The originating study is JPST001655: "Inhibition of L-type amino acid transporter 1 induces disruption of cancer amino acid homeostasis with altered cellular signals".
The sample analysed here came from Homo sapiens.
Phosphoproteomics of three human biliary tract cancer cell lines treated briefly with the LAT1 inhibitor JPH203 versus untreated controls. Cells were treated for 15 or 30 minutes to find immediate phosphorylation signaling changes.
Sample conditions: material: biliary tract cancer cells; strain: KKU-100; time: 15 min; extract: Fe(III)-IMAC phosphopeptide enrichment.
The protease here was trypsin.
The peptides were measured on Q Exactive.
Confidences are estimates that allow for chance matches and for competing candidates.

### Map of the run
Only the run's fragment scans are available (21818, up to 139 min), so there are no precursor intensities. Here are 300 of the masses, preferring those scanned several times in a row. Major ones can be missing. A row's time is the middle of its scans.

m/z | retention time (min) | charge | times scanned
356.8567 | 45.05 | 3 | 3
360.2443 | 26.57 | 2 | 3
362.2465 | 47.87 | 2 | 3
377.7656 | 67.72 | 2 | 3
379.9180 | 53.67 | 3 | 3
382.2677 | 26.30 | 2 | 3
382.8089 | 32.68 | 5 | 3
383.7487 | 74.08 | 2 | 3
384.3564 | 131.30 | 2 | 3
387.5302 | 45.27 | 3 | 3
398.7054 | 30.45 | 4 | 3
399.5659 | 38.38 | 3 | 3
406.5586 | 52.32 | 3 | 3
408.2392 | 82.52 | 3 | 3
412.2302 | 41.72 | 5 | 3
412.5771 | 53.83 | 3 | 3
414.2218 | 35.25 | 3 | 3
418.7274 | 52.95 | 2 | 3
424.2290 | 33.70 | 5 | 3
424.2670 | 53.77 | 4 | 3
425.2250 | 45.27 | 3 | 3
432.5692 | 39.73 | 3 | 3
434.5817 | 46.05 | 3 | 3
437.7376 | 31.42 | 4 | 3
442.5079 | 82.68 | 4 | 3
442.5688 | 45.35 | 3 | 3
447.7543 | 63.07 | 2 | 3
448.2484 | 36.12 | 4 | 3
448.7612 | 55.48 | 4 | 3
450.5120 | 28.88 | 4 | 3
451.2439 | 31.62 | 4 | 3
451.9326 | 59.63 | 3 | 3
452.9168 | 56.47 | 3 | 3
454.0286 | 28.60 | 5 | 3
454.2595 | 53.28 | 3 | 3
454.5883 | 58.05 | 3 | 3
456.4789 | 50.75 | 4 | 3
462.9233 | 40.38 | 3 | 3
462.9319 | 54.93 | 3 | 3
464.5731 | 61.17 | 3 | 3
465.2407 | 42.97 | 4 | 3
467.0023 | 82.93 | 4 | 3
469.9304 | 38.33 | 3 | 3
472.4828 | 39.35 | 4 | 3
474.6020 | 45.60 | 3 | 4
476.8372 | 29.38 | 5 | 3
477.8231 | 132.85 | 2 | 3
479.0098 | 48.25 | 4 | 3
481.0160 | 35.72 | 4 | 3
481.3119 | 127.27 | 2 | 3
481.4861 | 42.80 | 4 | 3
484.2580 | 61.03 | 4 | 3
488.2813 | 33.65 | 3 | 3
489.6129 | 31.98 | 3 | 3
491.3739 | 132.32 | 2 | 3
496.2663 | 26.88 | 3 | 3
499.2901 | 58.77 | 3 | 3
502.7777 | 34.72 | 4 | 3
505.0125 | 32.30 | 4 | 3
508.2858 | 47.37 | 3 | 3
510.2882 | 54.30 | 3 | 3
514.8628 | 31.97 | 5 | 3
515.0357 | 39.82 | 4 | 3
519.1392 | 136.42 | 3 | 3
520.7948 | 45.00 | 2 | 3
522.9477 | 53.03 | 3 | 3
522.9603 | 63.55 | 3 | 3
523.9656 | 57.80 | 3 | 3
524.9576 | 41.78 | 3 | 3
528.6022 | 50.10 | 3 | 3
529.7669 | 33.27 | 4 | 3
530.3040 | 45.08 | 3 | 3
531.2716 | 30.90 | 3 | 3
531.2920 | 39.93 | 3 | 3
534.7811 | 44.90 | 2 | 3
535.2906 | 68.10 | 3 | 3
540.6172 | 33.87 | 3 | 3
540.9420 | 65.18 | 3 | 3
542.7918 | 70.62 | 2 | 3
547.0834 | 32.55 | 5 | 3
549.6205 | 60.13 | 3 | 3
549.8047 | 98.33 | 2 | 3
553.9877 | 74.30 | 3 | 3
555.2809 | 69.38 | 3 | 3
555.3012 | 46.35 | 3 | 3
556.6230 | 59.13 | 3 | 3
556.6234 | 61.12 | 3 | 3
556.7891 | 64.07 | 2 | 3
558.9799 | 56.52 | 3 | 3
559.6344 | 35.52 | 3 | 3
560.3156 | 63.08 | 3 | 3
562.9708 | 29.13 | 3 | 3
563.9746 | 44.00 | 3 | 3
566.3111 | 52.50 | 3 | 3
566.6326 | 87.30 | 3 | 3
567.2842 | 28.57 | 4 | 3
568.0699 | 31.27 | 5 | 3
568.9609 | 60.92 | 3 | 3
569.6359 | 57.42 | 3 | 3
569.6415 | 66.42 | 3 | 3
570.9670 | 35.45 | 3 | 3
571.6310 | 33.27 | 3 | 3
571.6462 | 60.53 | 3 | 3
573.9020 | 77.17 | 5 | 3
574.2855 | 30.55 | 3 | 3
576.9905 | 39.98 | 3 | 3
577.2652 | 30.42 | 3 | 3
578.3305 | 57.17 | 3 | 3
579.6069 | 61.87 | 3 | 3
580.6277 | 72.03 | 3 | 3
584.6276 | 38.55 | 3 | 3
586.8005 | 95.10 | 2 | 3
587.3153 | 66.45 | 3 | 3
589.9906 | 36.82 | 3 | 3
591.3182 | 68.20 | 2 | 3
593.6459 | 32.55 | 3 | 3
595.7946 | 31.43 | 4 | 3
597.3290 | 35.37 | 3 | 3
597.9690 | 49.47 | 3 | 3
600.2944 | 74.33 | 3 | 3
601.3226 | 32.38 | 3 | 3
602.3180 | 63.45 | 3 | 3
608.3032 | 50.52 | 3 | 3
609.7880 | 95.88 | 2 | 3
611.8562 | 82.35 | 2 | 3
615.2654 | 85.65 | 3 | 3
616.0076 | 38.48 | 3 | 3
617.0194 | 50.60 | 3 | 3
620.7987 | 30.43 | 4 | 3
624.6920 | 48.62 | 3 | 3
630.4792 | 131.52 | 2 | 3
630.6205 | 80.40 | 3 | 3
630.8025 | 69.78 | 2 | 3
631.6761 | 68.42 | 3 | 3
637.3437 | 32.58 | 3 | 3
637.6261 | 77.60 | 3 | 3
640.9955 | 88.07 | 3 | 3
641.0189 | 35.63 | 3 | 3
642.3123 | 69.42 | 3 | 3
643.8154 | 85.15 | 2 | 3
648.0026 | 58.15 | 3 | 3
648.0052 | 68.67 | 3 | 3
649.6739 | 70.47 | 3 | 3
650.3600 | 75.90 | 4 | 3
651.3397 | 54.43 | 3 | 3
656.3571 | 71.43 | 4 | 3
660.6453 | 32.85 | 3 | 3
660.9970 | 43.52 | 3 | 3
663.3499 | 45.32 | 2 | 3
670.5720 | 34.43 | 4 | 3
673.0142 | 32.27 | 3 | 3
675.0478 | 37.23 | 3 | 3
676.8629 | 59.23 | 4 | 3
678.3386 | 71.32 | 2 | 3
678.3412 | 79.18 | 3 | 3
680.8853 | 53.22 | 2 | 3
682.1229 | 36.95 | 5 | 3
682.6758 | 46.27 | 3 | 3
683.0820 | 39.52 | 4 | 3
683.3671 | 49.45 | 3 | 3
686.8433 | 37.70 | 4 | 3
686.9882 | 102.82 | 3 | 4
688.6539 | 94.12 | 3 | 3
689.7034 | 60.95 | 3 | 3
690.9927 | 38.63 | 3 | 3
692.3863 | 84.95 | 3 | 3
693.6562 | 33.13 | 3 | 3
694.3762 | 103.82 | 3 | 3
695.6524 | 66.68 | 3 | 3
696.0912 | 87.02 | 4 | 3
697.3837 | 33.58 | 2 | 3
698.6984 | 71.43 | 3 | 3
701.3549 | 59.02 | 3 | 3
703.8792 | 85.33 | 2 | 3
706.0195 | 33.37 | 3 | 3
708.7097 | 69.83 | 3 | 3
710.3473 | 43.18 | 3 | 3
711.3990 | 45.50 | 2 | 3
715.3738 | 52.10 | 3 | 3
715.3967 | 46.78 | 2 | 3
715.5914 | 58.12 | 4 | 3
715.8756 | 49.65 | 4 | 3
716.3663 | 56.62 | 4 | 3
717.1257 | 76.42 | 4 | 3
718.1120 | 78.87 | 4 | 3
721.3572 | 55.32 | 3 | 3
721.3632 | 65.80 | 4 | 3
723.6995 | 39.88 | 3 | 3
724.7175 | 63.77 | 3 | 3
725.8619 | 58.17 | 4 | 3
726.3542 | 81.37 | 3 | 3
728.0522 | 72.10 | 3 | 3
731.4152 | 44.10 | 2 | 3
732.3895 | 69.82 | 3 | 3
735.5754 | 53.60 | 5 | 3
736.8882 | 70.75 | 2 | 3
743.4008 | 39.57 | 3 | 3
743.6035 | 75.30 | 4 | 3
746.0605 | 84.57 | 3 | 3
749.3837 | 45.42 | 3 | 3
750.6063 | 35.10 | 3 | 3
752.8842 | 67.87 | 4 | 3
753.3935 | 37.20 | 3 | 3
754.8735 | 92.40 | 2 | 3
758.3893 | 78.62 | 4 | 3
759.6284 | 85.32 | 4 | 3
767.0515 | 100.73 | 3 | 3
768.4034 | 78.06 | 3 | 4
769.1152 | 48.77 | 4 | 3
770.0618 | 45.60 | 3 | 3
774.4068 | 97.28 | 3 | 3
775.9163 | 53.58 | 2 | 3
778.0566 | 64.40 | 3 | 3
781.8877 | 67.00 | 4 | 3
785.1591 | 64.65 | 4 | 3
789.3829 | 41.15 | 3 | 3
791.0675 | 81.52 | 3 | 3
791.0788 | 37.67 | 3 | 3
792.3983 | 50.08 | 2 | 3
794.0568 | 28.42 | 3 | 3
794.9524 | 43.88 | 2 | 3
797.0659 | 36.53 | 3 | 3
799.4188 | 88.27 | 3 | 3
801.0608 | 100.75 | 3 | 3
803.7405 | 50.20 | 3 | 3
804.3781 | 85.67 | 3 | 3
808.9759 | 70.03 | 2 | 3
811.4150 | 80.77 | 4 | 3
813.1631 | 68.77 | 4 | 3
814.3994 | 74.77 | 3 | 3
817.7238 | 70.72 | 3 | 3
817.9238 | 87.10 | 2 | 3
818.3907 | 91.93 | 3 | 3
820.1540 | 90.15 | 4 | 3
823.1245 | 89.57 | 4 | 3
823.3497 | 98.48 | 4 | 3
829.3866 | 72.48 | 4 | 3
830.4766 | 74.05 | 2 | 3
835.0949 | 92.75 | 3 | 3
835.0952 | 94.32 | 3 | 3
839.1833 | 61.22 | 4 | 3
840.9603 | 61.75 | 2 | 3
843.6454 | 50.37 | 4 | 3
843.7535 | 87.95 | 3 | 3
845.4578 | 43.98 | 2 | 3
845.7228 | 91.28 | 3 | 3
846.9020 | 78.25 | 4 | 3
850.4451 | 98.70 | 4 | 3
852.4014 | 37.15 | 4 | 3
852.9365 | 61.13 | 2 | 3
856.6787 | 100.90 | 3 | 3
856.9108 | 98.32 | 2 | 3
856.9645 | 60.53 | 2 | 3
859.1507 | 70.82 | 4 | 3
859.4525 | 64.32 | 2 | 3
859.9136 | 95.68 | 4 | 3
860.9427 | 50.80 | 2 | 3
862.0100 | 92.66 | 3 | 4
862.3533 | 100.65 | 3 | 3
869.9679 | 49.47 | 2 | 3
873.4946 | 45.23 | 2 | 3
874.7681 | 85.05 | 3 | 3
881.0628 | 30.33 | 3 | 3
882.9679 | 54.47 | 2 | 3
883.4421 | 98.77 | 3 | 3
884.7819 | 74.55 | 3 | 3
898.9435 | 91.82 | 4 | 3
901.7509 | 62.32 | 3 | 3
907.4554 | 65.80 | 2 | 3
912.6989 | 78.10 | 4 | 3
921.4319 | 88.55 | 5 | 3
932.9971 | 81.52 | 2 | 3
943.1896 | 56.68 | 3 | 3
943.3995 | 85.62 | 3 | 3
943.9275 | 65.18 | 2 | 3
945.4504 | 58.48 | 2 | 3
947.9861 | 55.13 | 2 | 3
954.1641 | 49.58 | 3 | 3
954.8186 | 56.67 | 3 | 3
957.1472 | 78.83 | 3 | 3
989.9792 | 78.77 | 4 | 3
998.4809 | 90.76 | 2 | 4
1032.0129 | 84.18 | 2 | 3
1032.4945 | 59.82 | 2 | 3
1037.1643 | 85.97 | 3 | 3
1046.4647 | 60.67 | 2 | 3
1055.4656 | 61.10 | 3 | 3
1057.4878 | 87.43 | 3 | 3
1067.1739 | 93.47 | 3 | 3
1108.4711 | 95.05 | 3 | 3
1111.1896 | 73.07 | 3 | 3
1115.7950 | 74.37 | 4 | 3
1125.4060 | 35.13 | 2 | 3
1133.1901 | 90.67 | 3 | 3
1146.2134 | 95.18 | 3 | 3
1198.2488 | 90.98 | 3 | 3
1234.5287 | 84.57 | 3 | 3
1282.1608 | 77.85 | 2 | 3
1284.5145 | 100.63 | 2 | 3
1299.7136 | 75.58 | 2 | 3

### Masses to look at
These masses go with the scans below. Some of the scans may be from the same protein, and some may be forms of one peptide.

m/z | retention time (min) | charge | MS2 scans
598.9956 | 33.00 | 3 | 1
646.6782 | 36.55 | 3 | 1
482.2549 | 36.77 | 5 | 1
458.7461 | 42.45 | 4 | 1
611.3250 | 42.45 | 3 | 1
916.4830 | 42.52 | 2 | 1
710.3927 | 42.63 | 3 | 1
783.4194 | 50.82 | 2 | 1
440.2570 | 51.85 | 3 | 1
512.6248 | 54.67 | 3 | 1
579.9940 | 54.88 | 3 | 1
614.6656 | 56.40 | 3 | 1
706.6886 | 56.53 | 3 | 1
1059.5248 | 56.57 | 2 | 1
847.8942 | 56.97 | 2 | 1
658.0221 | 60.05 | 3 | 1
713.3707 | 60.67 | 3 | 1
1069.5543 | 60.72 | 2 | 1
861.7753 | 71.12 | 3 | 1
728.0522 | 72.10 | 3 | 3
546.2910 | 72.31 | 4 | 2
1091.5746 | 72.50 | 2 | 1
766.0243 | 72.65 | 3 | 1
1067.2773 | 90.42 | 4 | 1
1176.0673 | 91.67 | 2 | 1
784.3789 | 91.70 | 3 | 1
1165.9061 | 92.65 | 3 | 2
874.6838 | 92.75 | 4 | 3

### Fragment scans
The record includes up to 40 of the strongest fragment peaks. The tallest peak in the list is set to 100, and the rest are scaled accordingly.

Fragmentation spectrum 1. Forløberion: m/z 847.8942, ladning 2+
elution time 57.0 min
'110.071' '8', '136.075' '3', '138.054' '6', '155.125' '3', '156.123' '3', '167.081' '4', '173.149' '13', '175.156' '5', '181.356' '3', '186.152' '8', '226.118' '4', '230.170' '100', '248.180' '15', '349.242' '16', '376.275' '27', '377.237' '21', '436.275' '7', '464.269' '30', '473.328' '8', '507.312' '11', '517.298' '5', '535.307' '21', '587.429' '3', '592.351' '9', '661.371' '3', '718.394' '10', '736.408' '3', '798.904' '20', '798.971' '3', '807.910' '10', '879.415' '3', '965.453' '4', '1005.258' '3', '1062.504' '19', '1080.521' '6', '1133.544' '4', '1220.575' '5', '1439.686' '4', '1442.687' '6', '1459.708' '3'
Fragment assignments: 230.170 [cleaved tag]; 349.242 [a1]; 376.275 [y1]; 377.237 [b1]; 436.275 [a2]; 464.269 [b2]; 507.312 [a3]; 517.298 [b3-H2O]; 535.307 [b3]; 592.351 [y3]; 661.371 [y4-H3PO4]; 718.394 [y5-H3PO4]; 798.904 [p-H3PO4^2]; 879.415 [b6]; 965.453 [y7-H3PO4]; 1062.504 [y8-H3PO4]; 1133.544 [y9-H3PO4]; 1220.575 [y10-H3PO4]
Best match: [TMT6plex]-FSAPSC[Carbamidomethyl]GS[Phospho]SEK[TMT6plex] [high, 90%]; else [TMT6plex]-FSAPS[Phospho]C[Carbamidomethyl]GSSEK[TMT6plex] [very low, 5%]
The site of the modification is ambiguous.

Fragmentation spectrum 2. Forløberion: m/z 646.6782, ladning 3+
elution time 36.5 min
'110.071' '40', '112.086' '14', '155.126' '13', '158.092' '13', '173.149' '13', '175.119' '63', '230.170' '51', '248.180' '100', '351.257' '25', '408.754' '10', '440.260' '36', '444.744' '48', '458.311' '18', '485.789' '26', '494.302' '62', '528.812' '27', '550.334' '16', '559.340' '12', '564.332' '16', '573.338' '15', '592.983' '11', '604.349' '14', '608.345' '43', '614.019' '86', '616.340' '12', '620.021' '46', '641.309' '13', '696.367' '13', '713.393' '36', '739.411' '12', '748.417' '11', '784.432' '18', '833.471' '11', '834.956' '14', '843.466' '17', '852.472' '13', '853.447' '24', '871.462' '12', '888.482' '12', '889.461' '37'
Fragment assignments: 112.086 [immonium R-NH3]; 158.092 [y1-NH3]; 175.119 [y1]; 230.170 [cleaved tag]; 485.789 [b4-NH3^2]; 494.302 [b4^2]; 528.812 [b5-H3PO4^2]; 564.332 [b6-H3PO4^2]; 614.019 [p-H3PO4^3]; 616.340 [y6]; 696.367 [y7-NH3]; 713.393 [y7]; 748.417 [b10-H3PO4^2]; 784.432 [y8]; 833.471 [b12-H3PO4^2]; 853.447 [y9-H3PO4]
Best match: [TMT6plex]-K[TMT6plex]REDS[Phospho]APPSSVAR [very high, 99%]

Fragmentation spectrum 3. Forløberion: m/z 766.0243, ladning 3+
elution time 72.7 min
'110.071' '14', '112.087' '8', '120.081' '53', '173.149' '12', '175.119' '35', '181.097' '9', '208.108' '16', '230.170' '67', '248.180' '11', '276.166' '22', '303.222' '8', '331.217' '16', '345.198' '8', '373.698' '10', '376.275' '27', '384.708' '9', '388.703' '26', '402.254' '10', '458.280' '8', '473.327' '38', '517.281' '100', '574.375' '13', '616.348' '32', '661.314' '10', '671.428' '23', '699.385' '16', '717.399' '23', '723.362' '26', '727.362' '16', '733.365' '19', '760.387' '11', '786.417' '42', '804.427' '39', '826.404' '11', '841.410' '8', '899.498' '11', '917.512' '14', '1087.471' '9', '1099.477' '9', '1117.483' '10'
Fragment assignments: 112.087 [immonium R-NH3]; 120.081 [immonium F]; 175.119 [y1]; 230.170 [cleaved tag]; 276.166 [y2]; 303.222 [a1]; 331.217 [b1]; 388.703 [y7-H3PO4^2]; 402.254 [b2]; 517.281 [b3]; 616.348 [b4]; 699.385 [b5-H2O]; 717.399 [b5]; 733.365 [p-H3PO4^3]; 786.417 [b6-H2O]; 804.427 [b6]; 841.410 [y16-H3PO4^2]; 899.498 [b7-H2O]; 917.512 [b7]
Best match: [TMT6plex]-TADVTSLFGGEDTS[Phospho]RSSTR [very low, 30%]; else [TMT6plex]-TADVTSLFGGEDTSRSS[Phospho]TR [very low, 25%]; else [TMT6plex]-TADVTSLFGGEDT[Phospho]SRSSTR [very low, 20%]; else [TMT6plex]-TADVTSLFGGEDTSRS[Phospho]STR [very low, 15%]
The site of the modification is ambiguous.

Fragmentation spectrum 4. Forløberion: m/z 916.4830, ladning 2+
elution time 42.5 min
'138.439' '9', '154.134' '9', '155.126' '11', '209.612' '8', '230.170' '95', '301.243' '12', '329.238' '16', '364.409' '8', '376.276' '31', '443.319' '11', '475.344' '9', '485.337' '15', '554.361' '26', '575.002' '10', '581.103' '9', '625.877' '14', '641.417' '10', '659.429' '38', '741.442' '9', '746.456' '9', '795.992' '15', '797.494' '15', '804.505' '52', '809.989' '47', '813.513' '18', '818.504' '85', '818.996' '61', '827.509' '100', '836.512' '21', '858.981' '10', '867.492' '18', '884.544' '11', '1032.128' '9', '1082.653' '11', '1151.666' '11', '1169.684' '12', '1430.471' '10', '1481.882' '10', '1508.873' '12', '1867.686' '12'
Fragment assignments: 230.170 [cleaved tag]; 301.243 [a1]; 329.238 [b1]; 376.276 [y1]; 475.344 [y2]; 485.337 [b2]; 554.361 [b3-H3PO4]; 641.417 [y4-H2O]; 659.429 [y4]; 867.492 [p-H3PO4^2]; 884.544 [y6-H3PO4]; 1082.653 [y8-H3PO4]
Best match: [TMT6plex]-VRS[Phospho]PTRS[Phospho]PSVK[TMT6plex] [moderate, 75%]; else [TMT6plex]-VRS[Phospho]PT[Phospho]RSPSVK[TMT6plex] [very low, 25%]
The site of the modification is ambiguous.

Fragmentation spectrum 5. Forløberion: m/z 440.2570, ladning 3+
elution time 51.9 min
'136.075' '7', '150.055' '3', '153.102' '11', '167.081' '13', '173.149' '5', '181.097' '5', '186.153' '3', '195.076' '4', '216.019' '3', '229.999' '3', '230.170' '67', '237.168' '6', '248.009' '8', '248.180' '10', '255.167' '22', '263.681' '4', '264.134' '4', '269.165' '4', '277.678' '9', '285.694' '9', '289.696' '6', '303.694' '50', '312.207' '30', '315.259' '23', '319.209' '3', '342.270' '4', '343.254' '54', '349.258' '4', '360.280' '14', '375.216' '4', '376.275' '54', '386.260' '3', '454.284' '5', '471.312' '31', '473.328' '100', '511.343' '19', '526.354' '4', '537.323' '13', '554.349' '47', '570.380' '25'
Fragment assignments: 230.170 [cleaved tag]; 237.168 [y2^2]; 285.694 [y3^2]; 315.259 [a1]; 343.254 [b1]; 376.275 [y1]; 454.284 [b2-NH3]; 471.312 [b2]; 473.328 [y2]; 554.349 [b3-H3PO4]; 570.380 [y3]
Best match: [TMT6plex]-IQT[Phospho]PPPK[TMT6plex] [very high, 99%]

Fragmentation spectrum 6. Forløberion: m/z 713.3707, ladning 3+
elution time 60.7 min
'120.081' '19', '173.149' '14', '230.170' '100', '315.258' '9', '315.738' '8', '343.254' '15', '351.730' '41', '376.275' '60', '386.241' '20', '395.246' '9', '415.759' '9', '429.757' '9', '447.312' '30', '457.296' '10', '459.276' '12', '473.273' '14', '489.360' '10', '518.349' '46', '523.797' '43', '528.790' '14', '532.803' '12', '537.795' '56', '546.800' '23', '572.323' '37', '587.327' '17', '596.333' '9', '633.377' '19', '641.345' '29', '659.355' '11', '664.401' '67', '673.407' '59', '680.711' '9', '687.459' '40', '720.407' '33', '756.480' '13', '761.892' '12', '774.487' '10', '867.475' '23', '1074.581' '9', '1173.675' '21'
Fragment assignments: 120.081 [immonium F]; 230.170 [cleaved tag]; 351.730 [b2^2]; 376.275 [y1]; 386.241 [b3-H3PO4^2]; 429.757 [b4-H3PO4^2]; 447.312 [y2]; 473.273 [b5-H3PO4^2]; 518.349 [y3]; 537.795 [b6-H3PO4^2]; 587.327 [b7-H3PO4^2]; 633.377 [y4]; 680.711 [p-H3PO4^3]; 720.407 [y5]; 761.892 [b10-H3PO4^2]; 867.475 [y6]; 1074.581 [b6-H3PO4]
Best match: [TMT6plex]-K[TMT6plex]DS[Phospho]SSEVFSDAAK[TMT6plex] [low, 55%]; else [TMT6plex]-K[TMT6plex]DSS[Phospho]SEVFSDAAK[TMT6plex] [low, 40%]; else [TMT6plex]-K[TMT6plex]DSSS[Phospho]EVFSDAAK[TMT6plex] [very low, 5%]
The site of the modification is ambiguous.

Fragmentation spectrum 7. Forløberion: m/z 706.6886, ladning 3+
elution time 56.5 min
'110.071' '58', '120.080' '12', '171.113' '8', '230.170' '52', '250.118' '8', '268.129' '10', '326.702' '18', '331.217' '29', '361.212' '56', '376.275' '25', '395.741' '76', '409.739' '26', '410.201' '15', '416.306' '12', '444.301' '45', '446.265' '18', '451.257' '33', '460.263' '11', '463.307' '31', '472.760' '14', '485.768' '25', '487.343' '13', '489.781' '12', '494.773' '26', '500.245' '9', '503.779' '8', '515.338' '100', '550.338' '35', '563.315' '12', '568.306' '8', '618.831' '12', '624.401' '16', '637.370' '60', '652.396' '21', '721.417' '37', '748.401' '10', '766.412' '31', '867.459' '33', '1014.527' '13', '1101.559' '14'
Fragment assignments: 110.071 [immonium H]; 120.080 [immonium F]; 230.170 [cleaved tag]; 326.702 [b4^2]; 331.217 [b1]; 361.212 [b5-H3PO4^2]; 376.275 [y1]; 409.739 [b6-H3PO4^2]; 410.201 [b5^2]; 416.306 [a2]; 444.301 [b2]; 460.263 [b7-H3PO4^2]; 463.307 [y2]; 487.343 [a3]; 500.245 [b7-H2O^2]; 503.779 [b8-H3PO4^2]; 515.338 [b3]; 550.338 [y3]; 624.401 [a4]; 637.370 [y4]; 652.396 [b4]; 721.417 [b5-H3PO4]; 748.401 [y5-H2O]; 766.412 [y5]; 867.459 [y6]; 1014.527 [y7]; 1101.559 [y8]
Best match: [TMT6plex]-TIAHS[Phospho]PTSFTESSSK[TMT6plex] [very high, 99%]

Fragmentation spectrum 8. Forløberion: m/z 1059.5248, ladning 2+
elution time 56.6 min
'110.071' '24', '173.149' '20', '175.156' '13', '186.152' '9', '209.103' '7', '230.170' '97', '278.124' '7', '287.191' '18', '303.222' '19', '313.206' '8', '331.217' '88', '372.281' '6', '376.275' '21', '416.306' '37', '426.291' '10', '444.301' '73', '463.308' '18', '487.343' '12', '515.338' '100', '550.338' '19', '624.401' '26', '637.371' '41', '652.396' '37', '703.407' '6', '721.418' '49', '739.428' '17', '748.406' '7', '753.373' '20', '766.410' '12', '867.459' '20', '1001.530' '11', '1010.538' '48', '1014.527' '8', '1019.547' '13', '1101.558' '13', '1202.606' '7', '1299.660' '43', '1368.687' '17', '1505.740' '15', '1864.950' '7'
Same neutral mass as scan 7, in a different charge state and at about the same time. Recurring here: that scan's y1, y2, y3, y4, y5, y6, y7 and y8.
Fragment assignments: 110.071 [immonium H]; 209.103 [internal AH]; 230.170 [cleaved tag]; 303.222 [a1]; 331.217 [b1]; 376.275 [y1]; 416.306 [a2]; 426.291 [b2-H2O]; 444.301 [b2]; 463.308 [y2]; 487.343 [a3]; 515.338 [b3]; 550.338 [y3]; 624.401 [a4]; 637.371 [y4]; 652.396 [b4]; 721.418 [b5-H3PO4]; 748.406 [y5-H2O]; 753.373 [y12-H3PO4^2]; 766.410 [y5]; 867.459 [y6]; 1010.538 [p-H3PO4^2]; 1014.527 [y7]; 1101.558 [y8]; 1202.606 [y9]; 1299.660 [y10]; 1368.687 [y11-H3PO4]; 1505.740 [y12-H3PO4]
Best match: [TMT6plex]-TIAHS[Phospho]PTSFTESSSK[TMT6plex] [very high, 99%]

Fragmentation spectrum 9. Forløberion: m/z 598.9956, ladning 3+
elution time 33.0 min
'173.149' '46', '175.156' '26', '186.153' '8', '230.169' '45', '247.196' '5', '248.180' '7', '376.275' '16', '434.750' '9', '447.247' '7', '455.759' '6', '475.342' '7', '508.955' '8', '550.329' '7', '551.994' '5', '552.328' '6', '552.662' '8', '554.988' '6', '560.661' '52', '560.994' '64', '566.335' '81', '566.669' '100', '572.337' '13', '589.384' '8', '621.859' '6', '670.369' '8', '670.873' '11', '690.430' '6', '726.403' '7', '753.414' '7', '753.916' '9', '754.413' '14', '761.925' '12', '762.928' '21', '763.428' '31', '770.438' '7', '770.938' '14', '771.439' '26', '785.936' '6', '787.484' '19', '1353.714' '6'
Fragment assignments: 230.169 [cleaved tag]; 376.275 [y1]; 455.759 [b6-H3PO4^2]; 475.342 [y2]; 566.335 [p-H3PO4^3]; 566.669 [p-H3PO4^3+i]; 589.384 [y3]; 621.859 [y9^2]; 690.430 [y4]; 754.413 [b5-H3PO4]; 787.484 [y5]
Best match: [TMT6plex]-S[Phospho]RGQNRPTNVK[TMT6plex] [very high, 99%]

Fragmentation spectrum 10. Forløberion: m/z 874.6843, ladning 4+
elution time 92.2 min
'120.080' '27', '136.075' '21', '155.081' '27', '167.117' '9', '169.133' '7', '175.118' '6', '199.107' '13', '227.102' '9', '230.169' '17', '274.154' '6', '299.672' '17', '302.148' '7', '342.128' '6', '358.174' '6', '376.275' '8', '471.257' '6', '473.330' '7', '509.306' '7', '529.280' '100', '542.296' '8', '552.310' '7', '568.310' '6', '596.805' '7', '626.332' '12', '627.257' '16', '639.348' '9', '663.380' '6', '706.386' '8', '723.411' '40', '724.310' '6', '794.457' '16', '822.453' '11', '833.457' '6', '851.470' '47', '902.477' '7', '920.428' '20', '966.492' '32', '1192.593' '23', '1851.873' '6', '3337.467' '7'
Fragment assignments: 120.080 [immonium F]; 136.075 [immonium Y]; 155.081 [internal PG]; 175.118 [y1]; 199.107 [internal TP]; 227.102 [internal PE]; 230.169 [cleaved tag]; 302.148 [internal PGF]; 342.128 [internal PEN[Deamidated]]; 358.174 [internal PPY]; 471.257 [internal PPYL]; 529.280 [b3-H3PO4]; 542.296 [internal PPYLA]; 552.310 [y5-NH3]; 568.310 [internal PPPYL]; 596.805 [y12^2]; 626.332 [b4-H3PO4]; 627.257 [b3]; 639.348 [internal PPPYLA]; 706.386 [y7-NH3]; 723.411 [y7]; 724.310 [b4]; 794.457 [y8]; 822.453 [b6-H3PO4]; 833.457 [y9-H2O]; 851.470 [y9]; 920.428 [b6]; 966.492 [y10]; 1192.593 [y12]
Best match: [TMT6plex]-S[Phospho]ETPPVPPPPPYLASYPGFPEN[Deamidated]GAPGPPISR [high, 90%]

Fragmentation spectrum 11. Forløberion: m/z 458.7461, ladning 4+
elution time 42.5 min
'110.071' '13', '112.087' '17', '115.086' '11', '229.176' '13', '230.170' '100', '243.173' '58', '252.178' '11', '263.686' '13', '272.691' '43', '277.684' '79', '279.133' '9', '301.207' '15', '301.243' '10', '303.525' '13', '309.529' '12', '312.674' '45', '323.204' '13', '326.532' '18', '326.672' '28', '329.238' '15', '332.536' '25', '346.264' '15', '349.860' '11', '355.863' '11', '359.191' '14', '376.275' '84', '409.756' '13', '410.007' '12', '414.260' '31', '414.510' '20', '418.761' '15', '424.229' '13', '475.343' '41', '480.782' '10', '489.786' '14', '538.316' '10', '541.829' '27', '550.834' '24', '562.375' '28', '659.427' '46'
Fragment assignments: 112.087 [immonium R-NH3]; 230.170 [cleaved tag]; 243.173 [b2^2]; 277.684 [b3-H3PO4^2]; 301.243 [a1]; 326.672 [b3^2]; 329.238 [b1]; 376.275 [y1]; 475.343 [y2]; 541.829 [y8-H3PO4^2]; 562.375 [y3]; 659.427 [y4]
Best match: [TMT6plex]-VRS[Phospho]PTRS[Phospho]PSVK[TMT6plex] [high, 90%]; else [TMT6plex]-VRS[Phospho]PT[Phospho]RSPSVK[TMT6plex] [very low, 5%]
The site of the modification is ambiguous.

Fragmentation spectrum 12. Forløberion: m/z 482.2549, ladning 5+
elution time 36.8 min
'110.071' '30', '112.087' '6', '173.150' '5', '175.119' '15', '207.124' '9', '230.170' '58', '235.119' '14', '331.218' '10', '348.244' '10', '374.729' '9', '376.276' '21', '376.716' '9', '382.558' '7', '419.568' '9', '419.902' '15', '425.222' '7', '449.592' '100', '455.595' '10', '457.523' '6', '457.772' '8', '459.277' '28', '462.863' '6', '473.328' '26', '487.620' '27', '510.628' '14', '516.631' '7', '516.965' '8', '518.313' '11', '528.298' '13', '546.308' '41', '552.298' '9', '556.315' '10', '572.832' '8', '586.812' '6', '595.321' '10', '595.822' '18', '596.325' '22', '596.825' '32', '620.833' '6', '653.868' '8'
Fragment assignments: 110.071 [immonium H]; 112.087 [immonium R-NH3]; 230.170 [cleaved tag]; 331.218 [b1]; 374.729 [y4^2]; 376.276 [y1]; 425.222 [b6-H3PO4^2]; 459.277 [b2]; 487.620 [y8^3]; 518.313 [a3]; 528.298 [b3-H2O]; 546.308 [b3]
Best match: [TMT6plex]-TQSPHS[Phospho]PK[TMT6plex]EESERK[TMT6plex] [high, 85%]

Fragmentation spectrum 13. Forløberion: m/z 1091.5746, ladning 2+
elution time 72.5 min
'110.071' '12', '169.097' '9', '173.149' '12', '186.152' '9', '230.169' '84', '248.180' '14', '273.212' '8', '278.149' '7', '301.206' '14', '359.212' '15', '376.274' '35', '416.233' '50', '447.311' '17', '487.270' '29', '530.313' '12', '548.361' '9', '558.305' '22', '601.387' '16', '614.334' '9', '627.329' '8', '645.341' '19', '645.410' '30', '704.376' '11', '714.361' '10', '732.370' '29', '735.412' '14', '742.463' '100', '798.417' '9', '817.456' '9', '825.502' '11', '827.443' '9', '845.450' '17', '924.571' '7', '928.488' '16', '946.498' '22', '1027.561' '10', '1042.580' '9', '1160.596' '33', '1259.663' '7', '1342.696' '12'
Fragment assignments: 230.169 [cleaved tag]; 273.212 [a1]; 301.206 [b1]; 376.274 [y1]; 416.233 [b2]; 447.311 [y2]; 487.270 [b3]; 530.313 [a4]; 548.361 [y3]; 558.305 [b4]; 627.329 [b5-H2O]; 645.341 [b5]; 645.410 [y4]; 704.376 [a6]; 714.361 [b6-H2O]; 732.370 [b6]; 742.463 [y5]; 817.456 [a7]; 825.502 [y6-H3PO4]; 827.443 [b7-H2O]; 845.450 [b7]; 924.571 [y7-H3PO4]; 928.488 [b8-H2O]; 946.498 [b8]; 1027.561 [b9-H2O]; 1042.580 [p-H3PO4^2]; 1160.596 [b10]; 1259.663 [b11]; 1342.696 [b12-H3PO4]
Best match: [TMT6plex]-ADAASSLTVDVT[Phospho]PPTAK[TMT6plex] [very high, 99%]

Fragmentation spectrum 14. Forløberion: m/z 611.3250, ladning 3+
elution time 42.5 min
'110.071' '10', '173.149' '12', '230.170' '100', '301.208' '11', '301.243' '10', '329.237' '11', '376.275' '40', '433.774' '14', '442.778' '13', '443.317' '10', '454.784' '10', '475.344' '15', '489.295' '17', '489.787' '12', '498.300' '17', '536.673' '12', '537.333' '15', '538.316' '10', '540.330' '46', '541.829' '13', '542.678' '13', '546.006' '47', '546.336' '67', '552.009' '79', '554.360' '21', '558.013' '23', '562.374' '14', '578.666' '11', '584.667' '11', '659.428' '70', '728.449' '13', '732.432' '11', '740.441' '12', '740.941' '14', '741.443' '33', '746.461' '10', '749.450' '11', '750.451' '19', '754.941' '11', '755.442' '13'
Same neutral mass as scan 11, in a different charge state and at about the same time. The peaks in common include that scan's b1, y1, y2, y3 and y4.
Fragment assignments: 230.170 [cleaved tag]; 301.243 [a1]; 329.237 [b1]; 376.275 [y1]; 442.778 [y6-H3PO4^2]; 454.784 [b6-H3PO4^2]; 475.344 [y2]; 541.829 [y8-H3PO4^2]; 554.360 [b3-H3PO4]; 562.374 [y3]; 578.666 [p-H3PO4^3]; 659.428 [y4]; 728.449 [y5-H3PO4]
Best match: [TMT6plex]-VRS[Phospho]PTRS[Phospho]PSVK[TMT6plex] [high, 90%]

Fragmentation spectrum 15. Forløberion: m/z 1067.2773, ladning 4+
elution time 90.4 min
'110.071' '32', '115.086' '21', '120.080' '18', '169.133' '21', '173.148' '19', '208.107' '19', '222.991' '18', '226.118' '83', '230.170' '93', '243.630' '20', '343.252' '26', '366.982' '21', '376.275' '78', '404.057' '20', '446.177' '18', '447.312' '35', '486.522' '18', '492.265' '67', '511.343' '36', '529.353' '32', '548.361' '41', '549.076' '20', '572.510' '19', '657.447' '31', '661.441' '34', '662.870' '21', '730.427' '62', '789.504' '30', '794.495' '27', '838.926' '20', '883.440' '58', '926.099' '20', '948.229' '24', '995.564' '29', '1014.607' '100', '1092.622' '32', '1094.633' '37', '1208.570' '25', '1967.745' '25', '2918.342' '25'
Fragment assignments: 230.170 [cleaved tag]; 343.252 [b1]; 376.275 [y1]; 447.312 [y2]; 511.343 [b3-H2O]; 529.353 [b3]; 548.361 [y3]; 661.441 [y4]; 789.504 [y5]; 794.495 [b6]; 1014.607 [y7]; 1094.633 [b10]
Best match: [TMT6plex]-LVSPPASAAASS[Phospho]PSSS[Phospho]PSPQPVSELDLSSEPQQLTAK[TMT6plex] [very low, 15%]; else [TMT6plex]-LVSPPASAAASS[Phospho]PSSSPS[Phospho]PQPVSELDLSSEPQQLTAK[TMT6plex] [very low, 15%]; else [TMT6plex]-LVSPPASAAASSPSSS[Phospho]PS[Phospho]PQPVSELDLSSEPQQLTAK[TMT6plex] [very low, 5%]; else [TMT6plex]-LVSPPASAAASS[Phospho]PSSSPSPQPVSELDLSS[Phospho]EPQQLTAK[TMT6plex] [very low, 5%]
The site of the modification is ambiguous.

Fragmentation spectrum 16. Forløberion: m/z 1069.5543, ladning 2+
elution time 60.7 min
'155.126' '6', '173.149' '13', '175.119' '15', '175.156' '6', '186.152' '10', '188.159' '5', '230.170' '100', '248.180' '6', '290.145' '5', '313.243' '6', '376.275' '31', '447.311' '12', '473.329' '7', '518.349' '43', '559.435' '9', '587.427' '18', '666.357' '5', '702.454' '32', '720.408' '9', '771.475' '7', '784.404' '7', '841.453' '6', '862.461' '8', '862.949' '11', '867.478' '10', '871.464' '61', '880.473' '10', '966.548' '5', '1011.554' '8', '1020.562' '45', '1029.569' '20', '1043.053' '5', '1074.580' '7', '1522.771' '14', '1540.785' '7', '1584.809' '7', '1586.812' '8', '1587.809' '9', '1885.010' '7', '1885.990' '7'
Fragment assignments: 230.170 [cleaved tag]; 376.275 [y1]; 447.311 [y2]; 518.349 [y3]; 559.435 [a1]; 587.427 [b1]; 702.454 [b2]; 720.408 [y5]; 771.475 [b3-H3PO4]; 841.453 [a3]; 867.478 [y6]; 966.548 [y7]; 1020.562 [p-H3PO4^2]; 1074.580 [b6-H3PO4]; 1522.771 [b10-H3PO4]
Best match: [TMT6plex]-K[TMT6plex]DS[Phospho]SSEVFSDAAK[TMT6plex] [moderate, 70%]; else [TMT6plex]-K[TMT6plex]DSS[Phospho]SEVFSDAAK[TMT6plex] [very low, 15%]; else [TMT6plex]-K[TMT6plex]DSSS[Phospho]EVFSDAAK[TMT6plex] [very low, 15%]
The site of the modification is ambiguous.

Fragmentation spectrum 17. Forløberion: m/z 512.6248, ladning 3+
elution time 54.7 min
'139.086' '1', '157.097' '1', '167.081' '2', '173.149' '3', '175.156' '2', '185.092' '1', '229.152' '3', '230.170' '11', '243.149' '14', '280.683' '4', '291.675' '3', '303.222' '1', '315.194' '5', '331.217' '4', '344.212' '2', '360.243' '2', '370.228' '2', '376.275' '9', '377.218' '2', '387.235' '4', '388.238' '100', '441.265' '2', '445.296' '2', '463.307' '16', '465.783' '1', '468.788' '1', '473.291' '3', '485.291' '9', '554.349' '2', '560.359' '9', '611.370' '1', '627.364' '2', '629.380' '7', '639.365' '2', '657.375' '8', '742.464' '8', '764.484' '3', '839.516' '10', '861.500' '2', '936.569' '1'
Fragment assignments: 157.097 [internal PS-CO]; 167.081 [internal PS-H2O]; 185.092 [internal PS]; 230.170 [cleaved tag]; 303.222 [a1]; 331.217 [b1]; 360.243 [a2]; 370.228 [b2-H2O]; 388.238 [b2]; 485.291 [b3]
Best match: [TMT6plex]-TGPPPREGPSRR [high, 90%]

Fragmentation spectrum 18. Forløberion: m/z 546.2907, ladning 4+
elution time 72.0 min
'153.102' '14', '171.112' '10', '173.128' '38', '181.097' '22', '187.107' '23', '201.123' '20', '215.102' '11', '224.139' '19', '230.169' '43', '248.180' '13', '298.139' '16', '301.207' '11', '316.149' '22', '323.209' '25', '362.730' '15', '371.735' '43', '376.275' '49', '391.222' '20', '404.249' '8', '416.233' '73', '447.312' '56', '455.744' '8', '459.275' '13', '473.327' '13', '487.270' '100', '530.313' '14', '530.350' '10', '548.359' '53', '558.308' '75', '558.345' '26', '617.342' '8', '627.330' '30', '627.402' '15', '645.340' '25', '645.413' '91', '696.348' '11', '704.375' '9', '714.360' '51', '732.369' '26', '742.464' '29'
Same neutral mass as scan 13, in a different charge state and at about the same time. A modification may sit on another residue here, which would move the fragments between the two sites. The peaks in common include that scan's b4, b5, b6, y1, y2, y3, y4 and y5.
Fragment assignments: 173.128 [internal SL-CO]; 187.107 [internal VD-CO]; 201.123 [internal SL]; 215.102 [internal VD]; 230.169 [cleaved tag]; 298.139 [internal DVT-H2O]; 301.207 [b1]; 316.149 [internal DVT]; 323.209 [y4^2]; 362.730 [y5-H2O^2]; 371.735 [y5^2]; 376.275 [y1]; 416.233 [b2]; 447.312 [y2]; 459.275 [a3]; 487.270 [b3]; 530.313 [a4]; 530.350 [y3-H2O]; 548.359 [y3]; 558.308 [b4]; 617.342 [a5]; 627.330 [b5-H2O]; 627.402 [y4-H2O]; 645.340 [b5]; 645.413 [y4]; 704.375 [a6]; 714.360 [b6-H2O]; 732.369 [b6]; 742.464 [y5]
Best match: [TMT6plex]-ADAASSLT[Phospho]VDVTPPTAK[TMT6plex] [low, 55%]; else [TMT6plex]-ADAASSLTVDVT[Phospho]PPTAK[TMT6plex] [low, 40%]
The site of the modification is ambiguous.

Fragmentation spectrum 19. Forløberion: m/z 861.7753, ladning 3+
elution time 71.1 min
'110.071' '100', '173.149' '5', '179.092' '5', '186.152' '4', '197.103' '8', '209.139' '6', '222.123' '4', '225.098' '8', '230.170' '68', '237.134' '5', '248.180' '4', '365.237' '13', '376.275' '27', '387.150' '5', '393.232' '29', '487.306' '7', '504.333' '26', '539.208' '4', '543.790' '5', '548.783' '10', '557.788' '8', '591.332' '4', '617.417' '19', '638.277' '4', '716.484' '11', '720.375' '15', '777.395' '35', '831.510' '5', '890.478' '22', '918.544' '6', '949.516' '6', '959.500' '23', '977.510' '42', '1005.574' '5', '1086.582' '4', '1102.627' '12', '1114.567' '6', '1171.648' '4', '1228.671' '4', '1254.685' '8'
Fragment assignments: 110.071 [immonium H]; 197.103 [internal SH-CO]; 209.139 [internal HV-CO]; 225.098 [internal SH]; 230.170 [cleaved tag]; 237.134 [internal HV]; 365.237 [a1]; 376.275 [y1]; 387.150 [internal PSSD]; 393.232 [b1]; 487.306 [y2-NH3]; 504.333 [y2]; 548.783 [b8-H2O^2]; 557.788 [b8^2]; 591.332 [b3]; 617.417 [y3]; 716.484 [y4]; 720.375 [b4]; 777.395 [b5]; 831.510 [y5]; 890.478 [b6]; 918.544 [y6]; 949.516 [a7]; 959.500 [b7-H2O]; 977.510 [b7]; 1005.574 [y7]; 1102.627 [y8]; 1114.567 [b8]; 1171.648 [y9-H3PO4]
Best match: [TMT6plex]-YPTEGISHVTS[Phospho]PSSDVIQK[TMT6plex] [high, 85%]; else [TMT6plex]-YPTEGISHVT[Phospho]SPSSDVIQK[TMT6plex] [very low, 10%]
The site of the modification is ambiguous.

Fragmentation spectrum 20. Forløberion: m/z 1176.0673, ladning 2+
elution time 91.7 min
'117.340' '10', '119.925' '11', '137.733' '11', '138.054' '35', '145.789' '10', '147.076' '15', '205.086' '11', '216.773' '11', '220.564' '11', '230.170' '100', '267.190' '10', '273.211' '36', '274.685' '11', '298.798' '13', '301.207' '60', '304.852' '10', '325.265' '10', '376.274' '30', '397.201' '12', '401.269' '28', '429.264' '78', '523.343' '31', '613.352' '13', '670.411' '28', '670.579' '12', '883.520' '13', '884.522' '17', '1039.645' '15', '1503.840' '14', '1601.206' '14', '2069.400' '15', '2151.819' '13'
Fragment assignments: 230.170 [cleaved tag]; 273.211 [a1]; 301.207 [b1]; 376.274 [y1]; 401.269 [a2]; 429.264 [b2]; 523.343 [y2]; 613.352 [b4]; 670.411 [y3]; 883.520 [y5]
Best match: [TMT6plex]-AQPSS[Phospho]SEDELDNVFFK[TMT6plex] [low, 55%]; else [TMT6plex]-AQPSSS[Phospho]EDELDNVFFK[TMT6plex] [very low, 35%]
The site of the modification is ambiguous.

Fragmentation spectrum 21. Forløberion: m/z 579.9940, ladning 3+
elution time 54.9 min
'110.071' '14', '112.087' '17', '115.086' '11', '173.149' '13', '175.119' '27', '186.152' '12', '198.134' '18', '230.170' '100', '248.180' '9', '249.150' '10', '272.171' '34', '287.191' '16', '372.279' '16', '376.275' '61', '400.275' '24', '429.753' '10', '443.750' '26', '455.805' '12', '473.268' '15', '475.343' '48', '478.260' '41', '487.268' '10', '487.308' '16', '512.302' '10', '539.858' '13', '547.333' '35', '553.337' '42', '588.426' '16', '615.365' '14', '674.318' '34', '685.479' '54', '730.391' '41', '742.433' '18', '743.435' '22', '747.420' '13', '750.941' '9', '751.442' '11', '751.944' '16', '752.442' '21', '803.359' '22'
Fragment assignments: 112.087 [immonium R-NH3]; 230.170 [cleaved tag]; 287.191 [b1]; 372.279 [a2]; 376.275 [y1]; 400.275 [b2]; 443.750 [b6^2]; 455.805 [y6-H3PO4^2]; 475.343 [y2]; 478.260 [b7-H3PO4^2]; 487.308 [b3]; 547.333 [p-H3PO4^3]; 588.426 [y3]; 615.365 [b4]; 685.479 [y4]; 730.391 [b5]
Best match: [TMT6plex]-GISQDRS[Phospho]PLVK[TMT6plex] [very high, 99%]

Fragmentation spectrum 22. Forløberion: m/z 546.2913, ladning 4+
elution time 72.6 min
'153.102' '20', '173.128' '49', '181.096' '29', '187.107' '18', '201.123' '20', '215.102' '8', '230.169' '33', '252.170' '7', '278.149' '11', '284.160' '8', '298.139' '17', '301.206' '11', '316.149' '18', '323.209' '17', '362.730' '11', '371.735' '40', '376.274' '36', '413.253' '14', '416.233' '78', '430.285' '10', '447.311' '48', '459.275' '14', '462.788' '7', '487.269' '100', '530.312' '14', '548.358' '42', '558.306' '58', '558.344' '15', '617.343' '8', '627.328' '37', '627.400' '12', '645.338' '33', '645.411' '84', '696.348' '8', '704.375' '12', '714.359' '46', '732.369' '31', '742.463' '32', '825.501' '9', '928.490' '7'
Same neutral mass as scan 13, at another charge and at about the same time. The peaks in common include that scan's b4, b5, b6, y1, y2, y3, y4 and y5.
Fragment assignments: 173.128 [internal SL-CO]; 187.107 [internal VD-CO]; 201.123 [internal SL]; 215.102 [internal VD]; 230.169 [cleaved tag]; 298.139 [internal TVD-H2O]; 301.206 [b1]; 316.149 [internal TVD]; 323.209 [y4^2]; 362.730 [y5-H2O^2]; 371.735 [y5^2]; 376.274 [y1]; 413.253 [y6-H3PO4^2]; 416.233 [b2]; 430.285 [y2-NH3]; 447.311 [y2]; 459.275 [a3]; 462.788 [y7-H3PO4^2]; 487.269 [b3]; 530.312 [a4]; 548.358 [y3]; 558.306 [b4]; 617.343 [a5]; 627.328 [b5-H2O]; 627.400 [y4-H2O]; 645.338 [b5]; 645.411 [y4]; 704.375 [a6]; 714.359 [b6-H2O]; 732.369 [b6]; 742.463 [y5]; 825.501 [y6-H3PO4]; 928.490 [b8-H2O]
Best match: [TMT6plex]-ADAASSLTVDVT[Phospho]PPTAK[TMT6plex] [high, 95%]

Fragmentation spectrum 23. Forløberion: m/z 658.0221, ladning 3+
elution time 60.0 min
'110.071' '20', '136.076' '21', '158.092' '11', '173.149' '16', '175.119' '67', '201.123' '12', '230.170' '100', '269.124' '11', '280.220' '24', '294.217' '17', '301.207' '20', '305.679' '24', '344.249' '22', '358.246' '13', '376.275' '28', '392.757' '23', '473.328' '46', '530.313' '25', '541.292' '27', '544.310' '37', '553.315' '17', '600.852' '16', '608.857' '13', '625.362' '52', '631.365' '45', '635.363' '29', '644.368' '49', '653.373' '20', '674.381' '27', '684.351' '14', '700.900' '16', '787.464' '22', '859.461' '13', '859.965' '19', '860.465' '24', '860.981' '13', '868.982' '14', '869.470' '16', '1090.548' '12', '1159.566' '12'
Fragment assignments: 158.092 [y1-NH3]; 175.119 [y1]; 230.170 [cleaved tag]; 294.217 [b1^2]; 358.246 [b2^2]; 392.757 [b3-H3PO4^2]; 544.310 [b6-H3PO4^2]; 600.852 [b7-H3PO4^2]; 625.362 [p-H3PO4^3]; 644.368 [b8-H3PO4^2]; 674.381 [y6]; 684.351 [b8-H2O^2]; 787.464 [y7]
Best match: [TMT6plex]-K[TMT6plex]QS[Phospho]SSEISLAVER [high, 85%]; else [TMT6plex]-K[TMT6plex]QSSS[Phospho]EISLAVER [very low, 10%]; else [TMT6plex]-K[TMT6plex]QSS[Phospho]SEISLAVER [very low, 5%]
The site of the modification is ambiguous.

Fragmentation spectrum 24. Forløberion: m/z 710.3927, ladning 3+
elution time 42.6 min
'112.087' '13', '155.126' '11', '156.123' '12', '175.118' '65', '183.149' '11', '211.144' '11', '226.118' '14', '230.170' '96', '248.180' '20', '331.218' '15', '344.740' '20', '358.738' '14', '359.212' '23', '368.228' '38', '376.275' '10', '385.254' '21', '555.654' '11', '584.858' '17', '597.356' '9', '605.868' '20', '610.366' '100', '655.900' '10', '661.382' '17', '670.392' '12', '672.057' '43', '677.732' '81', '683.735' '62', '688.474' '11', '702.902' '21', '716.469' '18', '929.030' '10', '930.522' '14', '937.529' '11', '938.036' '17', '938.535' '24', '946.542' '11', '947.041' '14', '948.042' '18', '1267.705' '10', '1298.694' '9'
Fragment assignments: 112.087 [immonium R-NH3]; 175.118 [y1]; 183.149 [internal PL-CO]; 211.144 [internal PL]; 226.118 [internal PQ]; 230.170 [cleaved tag]; 331.218 [a1]; 358.738 [b2^2]; 359.212 [b1]; 368.228 [y3-NH3]; 385.254 [y3]; 597.356 [b7-NH3^2]; 605.868 [b7^2]; 610.366 [y5]; 661.382 [b8-NH3^2]; 677.732 [p-H3PO4^3]; 688.474 [a2]; 716.469 [b2]; 929.030 [b13-H3PO4^2]
Best match: [TMT6plex]-EK[TMT6plex]PPSGRQT[Phospho]PQPLR [high, 90%]

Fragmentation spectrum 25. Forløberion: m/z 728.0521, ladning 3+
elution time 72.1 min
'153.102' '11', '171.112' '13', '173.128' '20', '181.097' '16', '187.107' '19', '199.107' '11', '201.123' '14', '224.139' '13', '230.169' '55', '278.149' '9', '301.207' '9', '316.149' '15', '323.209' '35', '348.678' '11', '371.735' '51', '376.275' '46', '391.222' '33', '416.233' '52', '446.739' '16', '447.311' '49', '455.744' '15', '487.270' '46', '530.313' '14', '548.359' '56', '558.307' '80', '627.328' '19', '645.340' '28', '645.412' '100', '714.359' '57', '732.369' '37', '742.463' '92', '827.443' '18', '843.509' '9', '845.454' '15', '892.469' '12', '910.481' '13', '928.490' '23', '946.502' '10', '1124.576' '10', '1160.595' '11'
Same neutral mass as scan 13, at another charge and at about the same time. Recurring here: that scan's b7, b8, b10, y1, y2, y3, y4 and y5.
Fragment assignments: 171.112 [internal PT-CO]; 173.128 [internal SL-CO]; 181.097 [internal PT-H2O]; 199.107 [internal PT]; 201.123 [internal SL]; 230.169 [cleaved tag]; 301.207 [b1]; 316.149 [internal TVD]; 323.209 [y4^2]; 371.735 [y5^2]; 376.275 [y1]; 416.233 [b2]; 447.311 [y2]; 487.270 [b3]; 530.313 [a4]; 548.359 [y3]; 558.307 [b4]; 627.328 [b5-H2O]; 645.340 [b5]; 645.412 [y4]; 714.359 [b6-H2O]; 732.369 [b6]; 742.463 [y5]; 827.443 [b7-H2O]; 845.454 [b7]; 928.490 [b8-H2O]; 946.502 [b8]; 1160.595 [b10]
Best match: [TMT6plex]-ADAASSLTVDVT[Phospho]PPTAK[TMT6plex] [high, 90%]; else [TMT6plex]-ADAASSLT[Phospho]VDVTPPTAK[TMT6plex] [very low, 10%]
The site of the modification is ambiguous.

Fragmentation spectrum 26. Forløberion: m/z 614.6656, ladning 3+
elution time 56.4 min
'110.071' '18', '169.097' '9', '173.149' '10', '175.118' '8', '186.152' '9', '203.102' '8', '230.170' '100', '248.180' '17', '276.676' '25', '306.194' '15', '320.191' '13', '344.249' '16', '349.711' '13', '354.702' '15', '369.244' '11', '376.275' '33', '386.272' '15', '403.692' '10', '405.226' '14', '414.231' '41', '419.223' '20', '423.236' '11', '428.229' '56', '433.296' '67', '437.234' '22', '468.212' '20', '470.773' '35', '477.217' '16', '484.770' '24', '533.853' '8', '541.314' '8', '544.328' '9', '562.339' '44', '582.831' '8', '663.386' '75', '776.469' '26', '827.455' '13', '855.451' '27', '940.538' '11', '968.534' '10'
Fragment assignments: 230.170 [cleaved tag]; 276.676 [b3-H3PO4^2]; 320.191 [b4-H3PO4^2]; 376.275 [y1]; 386.272 [b1]; 403.692 [b5-H2O^2]; 428.229 [b6-H3PO4^2]; 433.296 [y2]; 468.212 [b6-H2O^2]; 477.217 [b6^2]; 484.770 [b7-H3PO4^2]; 541.314 [b8-H3PO4^2]; 544.328 [y3-H2O]; 562.339 [y3]; 663.386 [y4]; 776.469 [y5]; 855.451 [b6-H3PO4]; 968.534 [b7-H3PO4]
Best match: [TMT6plex]-RPS[Phospho]SSEIITEGK[TMT6plex] [high, 85%]; else [TMT6plex]-RPSS[Phospho]SEIITEGK[TMT6plex] [very low, 10%]
The site of the modification is ambiguous.

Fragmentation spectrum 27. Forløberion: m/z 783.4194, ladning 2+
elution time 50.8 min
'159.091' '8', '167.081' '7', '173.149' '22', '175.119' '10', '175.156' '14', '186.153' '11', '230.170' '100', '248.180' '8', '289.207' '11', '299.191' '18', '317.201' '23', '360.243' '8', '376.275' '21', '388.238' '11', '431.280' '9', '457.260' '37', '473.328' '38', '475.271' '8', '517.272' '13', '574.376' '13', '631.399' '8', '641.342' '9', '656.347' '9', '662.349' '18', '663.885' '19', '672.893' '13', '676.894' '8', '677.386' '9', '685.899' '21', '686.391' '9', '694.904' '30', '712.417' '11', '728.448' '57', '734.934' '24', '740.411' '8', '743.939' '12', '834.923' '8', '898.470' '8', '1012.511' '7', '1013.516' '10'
Fragment assignments: 230.170 [cleaved tag]; 289.207 [a1]; 317.201 [b1]; 360.243 [a2]; 376.275 [y1]; 388.238 [b2]; 457.260 [b3-H3PO4]; 574.376 [y3]; 631.399 [y4]; 641.342 [b5-H3PO4]; 728.448 [y5]; 740.411 [b6-H3PO4]
Best match: [TMT6plex]-SAS[Phospho]PSVPGPTK[TMT6plex] [low, 60%]; else [TMT6plex]-SASPS[Phospho]VPGPTK[TMT6plex] [low, 40%]
The site of the modification is ambiguous.

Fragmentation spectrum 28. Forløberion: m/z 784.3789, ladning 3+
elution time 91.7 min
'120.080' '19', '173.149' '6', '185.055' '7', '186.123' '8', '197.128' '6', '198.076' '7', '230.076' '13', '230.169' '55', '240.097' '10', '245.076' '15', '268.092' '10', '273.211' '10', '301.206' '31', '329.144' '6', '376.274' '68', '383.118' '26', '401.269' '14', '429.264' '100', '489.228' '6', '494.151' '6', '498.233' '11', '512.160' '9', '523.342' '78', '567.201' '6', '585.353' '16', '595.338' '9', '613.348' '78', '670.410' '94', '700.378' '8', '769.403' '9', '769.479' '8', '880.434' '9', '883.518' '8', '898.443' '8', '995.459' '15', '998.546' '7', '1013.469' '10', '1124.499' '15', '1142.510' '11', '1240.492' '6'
Fragment assignments: 120.080 [immonium F]; 230.076 [internal DN]; 230.169 [cleaved tag]; 245.076 [internal ED]; 273.211 [a1]; 301.206 [b1]; 329.144 [internal DNV]; 376.274 [y1]; 401.269 [a2]; 429.264 [b2]; 523.342 [y2]; 585.353 [a4]; 595.338 [b4-H2O]; 613.348 [b4]; 670.410 [y3]; 700.378 [b5]; 769.403 [b6-H3PO4]; 769.479 [y4]; 883.518 [y5]; 898.443 [b7-H3PO4]; 998.546 [y6]; 1013.469 [b8-H3PO4]; 1142.510 [b9-H3PO4]; 1240.492 [b9]
Best match: [TMT6plex]-AQPSSS[Phospho]EDELDNVFFK[TMT6plex] [high, 95%]

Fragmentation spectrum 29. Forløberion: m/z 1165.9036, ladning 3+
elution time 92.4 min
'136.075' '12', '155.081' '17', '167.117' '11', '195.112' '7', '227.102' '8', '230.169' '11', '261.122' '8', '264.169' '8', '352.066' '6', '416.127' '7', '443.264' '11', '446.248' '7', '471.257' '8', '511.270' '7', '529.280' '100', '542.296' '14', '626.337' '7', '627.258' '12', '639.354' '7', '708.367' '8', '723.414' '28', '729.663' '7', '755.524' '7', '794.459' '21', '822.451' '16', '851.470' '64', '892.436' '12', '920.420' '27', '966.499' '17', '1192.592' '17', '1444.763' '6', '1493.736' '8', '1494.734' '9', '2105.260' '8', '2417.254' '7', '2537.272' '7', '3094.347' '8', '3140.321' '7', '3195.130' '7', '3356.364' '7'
Same neutral mass as scan 10, in a different charge state and at about the same time. A modification may sit on another residue here, which would move the fragments between the two sites. Recurring here: scan 10's b3, y7, y9, y10 and y12.
Fragment assignments: 136.075 [immonium Y]; 155.081 [internal PG]; 167.117 [internal PP-CO]; 195.112 [internal PP]; 227.102 [internal PE]; 230.169 [cleaved tag]; 261.122 [internal PY]; 446.248 [b2]; 471.257 [internal PPYL]; 529.280 [b3-H3PO4]; 542.296 [internal PPYLA]; 626.337 [b4-H3PO4]; 627.258 [b3]; 639.354 [internal PPPYLA]; 723.414 [y7]; 822.451 [b6-H3PO4]; 851.470 [y9]; 966.499 [y10]; 1192.592 [y12]; 1493.736 [y15]; 1494.734 [y15+i]
Best match: [TMT6plex]-SET[Phospho]PPVPPPPPYLASYPGFPEN[Deamidated]GAPGPPISR [high, 90%]

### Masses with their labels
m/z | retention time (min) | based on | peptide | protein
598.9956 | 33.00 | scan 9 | [TMT6plex]-S[Phospho]RGQNRPTNVK[TMT6plex] | LSM14B (or a close relative)
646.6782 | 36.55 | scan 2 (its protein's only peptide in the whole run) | [TMT6plex]-K[TMT6plex]REDS[Phospho]APPSSVAR | GTPBP4 (rests on one peptide)
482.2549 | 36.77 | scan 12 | [TMT6plex]-TQSPHS[Phospho]PK[TMT6plex]EESERK[TMT6plex] | ARHGAP21
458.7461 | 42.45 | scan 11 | [TMT6plex]-VRS[Phospho]PTRS[Phospho]PSVK[TMT6plex] (site uncertain) | KMT2A
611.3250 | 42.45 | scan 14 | [TMT6plex]-VRS[Phospho]PTRS[Phospho]PSVK[TMT6plex] | KMT2A
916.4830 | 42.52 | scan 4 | [TMT6plex]-VRS[Phospho]PTRS[Phospho]PSVK[TMT6plex] (site uncertain) | KMT2A
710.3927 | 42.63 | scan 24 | [TMT6plex]-EK[TMT6plex]PPSGRQT[Phospho]PQPLR | ARHGAP21
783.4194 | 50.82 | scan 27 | [TMT6plex]-SAS[Phospho]PSVPGPTK[TMT6plex] (site uncertain) | KMT2A
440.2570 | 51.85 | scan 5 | [TMT6plex]-IQT[Phospho]PPPK[TMT6plex] | PRRC2A
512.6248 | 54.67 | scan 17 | [TMT6plex]-TGPPPREGPSRR | PRRC2A
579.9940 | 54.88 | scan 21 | [TMT6plex]-GISQDRS[Phospho]PLVK[TMT6plex] | ARHGAP21
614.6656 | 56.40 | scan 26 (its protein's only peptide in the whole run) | [TMT6plex]-RPS[Phospho]SSEIITEGK[TMT6plex] (site uncertain) | SENP7 (rests on one peptide)
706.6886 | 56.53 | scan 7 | [TMT6plex]-TIAHS[Phospho]PTSFTESSSK[TMT6plex] | KMT2A
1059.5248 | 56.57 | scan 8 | [TMT6plex]-TIAHS[Phospho]PTSFTESSSK[TMT6plex] | KMT2A
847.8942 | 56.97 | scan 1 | [TMT6plex]-FSAPSC[Carbamidomethyl]GS[Phospho]SEK[TMT6plex] (site uncertain) | KMT2A
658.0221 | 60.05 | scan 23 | [TMT6plex]-K[TMT6plex]QS[Phospho]SSEISLAVER (site uncertain) | PRRC2A
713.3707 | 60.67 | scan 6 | [TMT6plex]-K[TMT6plex]DS[Phospho]SSEVFSDAAK[TMT6plex] (site uncertain) | ARHGAP21
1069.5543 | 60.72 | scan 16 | [TMT6plex]-K[TMT6plex]DS[Phospho]SSEVFSDAAK[TMT6plex] (site uncertain) | ARHGAP21
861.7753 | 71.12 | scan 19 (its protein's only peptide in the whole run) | [TMT6plex]-YPTEGISHVTS[Phospho]PSSDVIQK[TMT6plex] (site uncertain) | CEP85 (rests on one peptide)
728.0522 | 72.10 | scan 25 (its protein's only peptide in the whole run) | [TMT6plex]-ADAASSLTVDVT[Phospho]PPTAK[TMT6plex] (site uncertain) | GORASP2 (rests on one peptide)
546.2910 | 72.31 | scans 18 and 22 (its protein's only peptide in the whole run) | [TMT6plex]-ADAASSLTVDVT[Phospho]PPTAK[TMT6plex] | GORASP2 (rests on one peptide)
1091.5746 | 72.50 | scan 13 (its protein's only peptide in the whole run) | [TMT6plex]-ADAASSLTVDVT[Phospho]PPTAK[TMT6plex] | GORASP2 (rests on one peptide)
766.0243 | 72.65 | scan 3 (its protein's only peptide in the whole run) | [TMT6plex]-TADVTSLFGGEDTS[Phospho]RSSTR (site uncertain) | PIK3C2A (rests on one peptide)
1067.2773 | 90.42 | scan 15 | [TMT6plex]-LVSPPASAAASS[Phospho]PSSS[Phospho]PSPQPVSELDLSSEPQQLTAK[TMT6plex] (only a guess) | LSM14B (or a close relative), if the peptide is right
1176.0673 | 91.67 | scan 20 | [TMT6plex]-AQPSS[Phospho]SEDELDNVFFK[TMT6plex] (site uncertain) | ARHGAP21
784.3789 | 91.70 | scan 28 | [TMT6plex]-AQPSSS[Phospho]EDELDNVFFK[TMT6plex] | ARHGAP21
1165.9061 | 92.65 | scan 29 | [TMT6plex]-SET[Phospho]PPVPPPPPYLASYPGFPEN[Deamidated]GAPGPPISR | PRRC2A
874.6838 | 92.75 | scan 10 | [TMT6plex]-S[Phospho]ETPPVPPPPPYLASYPGFPEN[Deamidated]GAPGPPISR | PRRC2A

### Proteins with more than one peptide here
- Scans 1, 4, 7, 8, 11, 14 and 27: 4 peptides of Histone-lysine N-methyltransferase 2A (KMT2A, Q03164). These scans cover residues 159-169, 451-461, 2094-2108 and 3525-3535 of its 3969 residues.
- Scans 5, 10, 17, 23 and 29: 4 peptides of Protein PRRC2A (PRRC2A, P48634). These scans cover residues 454-466, 823-853, 876-882 and 2128-2139 of its 2157 residues.
- Scans 6, 12, 16, 20, 21, 24 and 28: 5 peptides of Rho GTPase-activating protein 21 (ARHGAP21, Q5T5U3). These scans cover residues 610-620, 739-752, 922-934, 1094-1107 and 1428-1443 of its 1958 residues.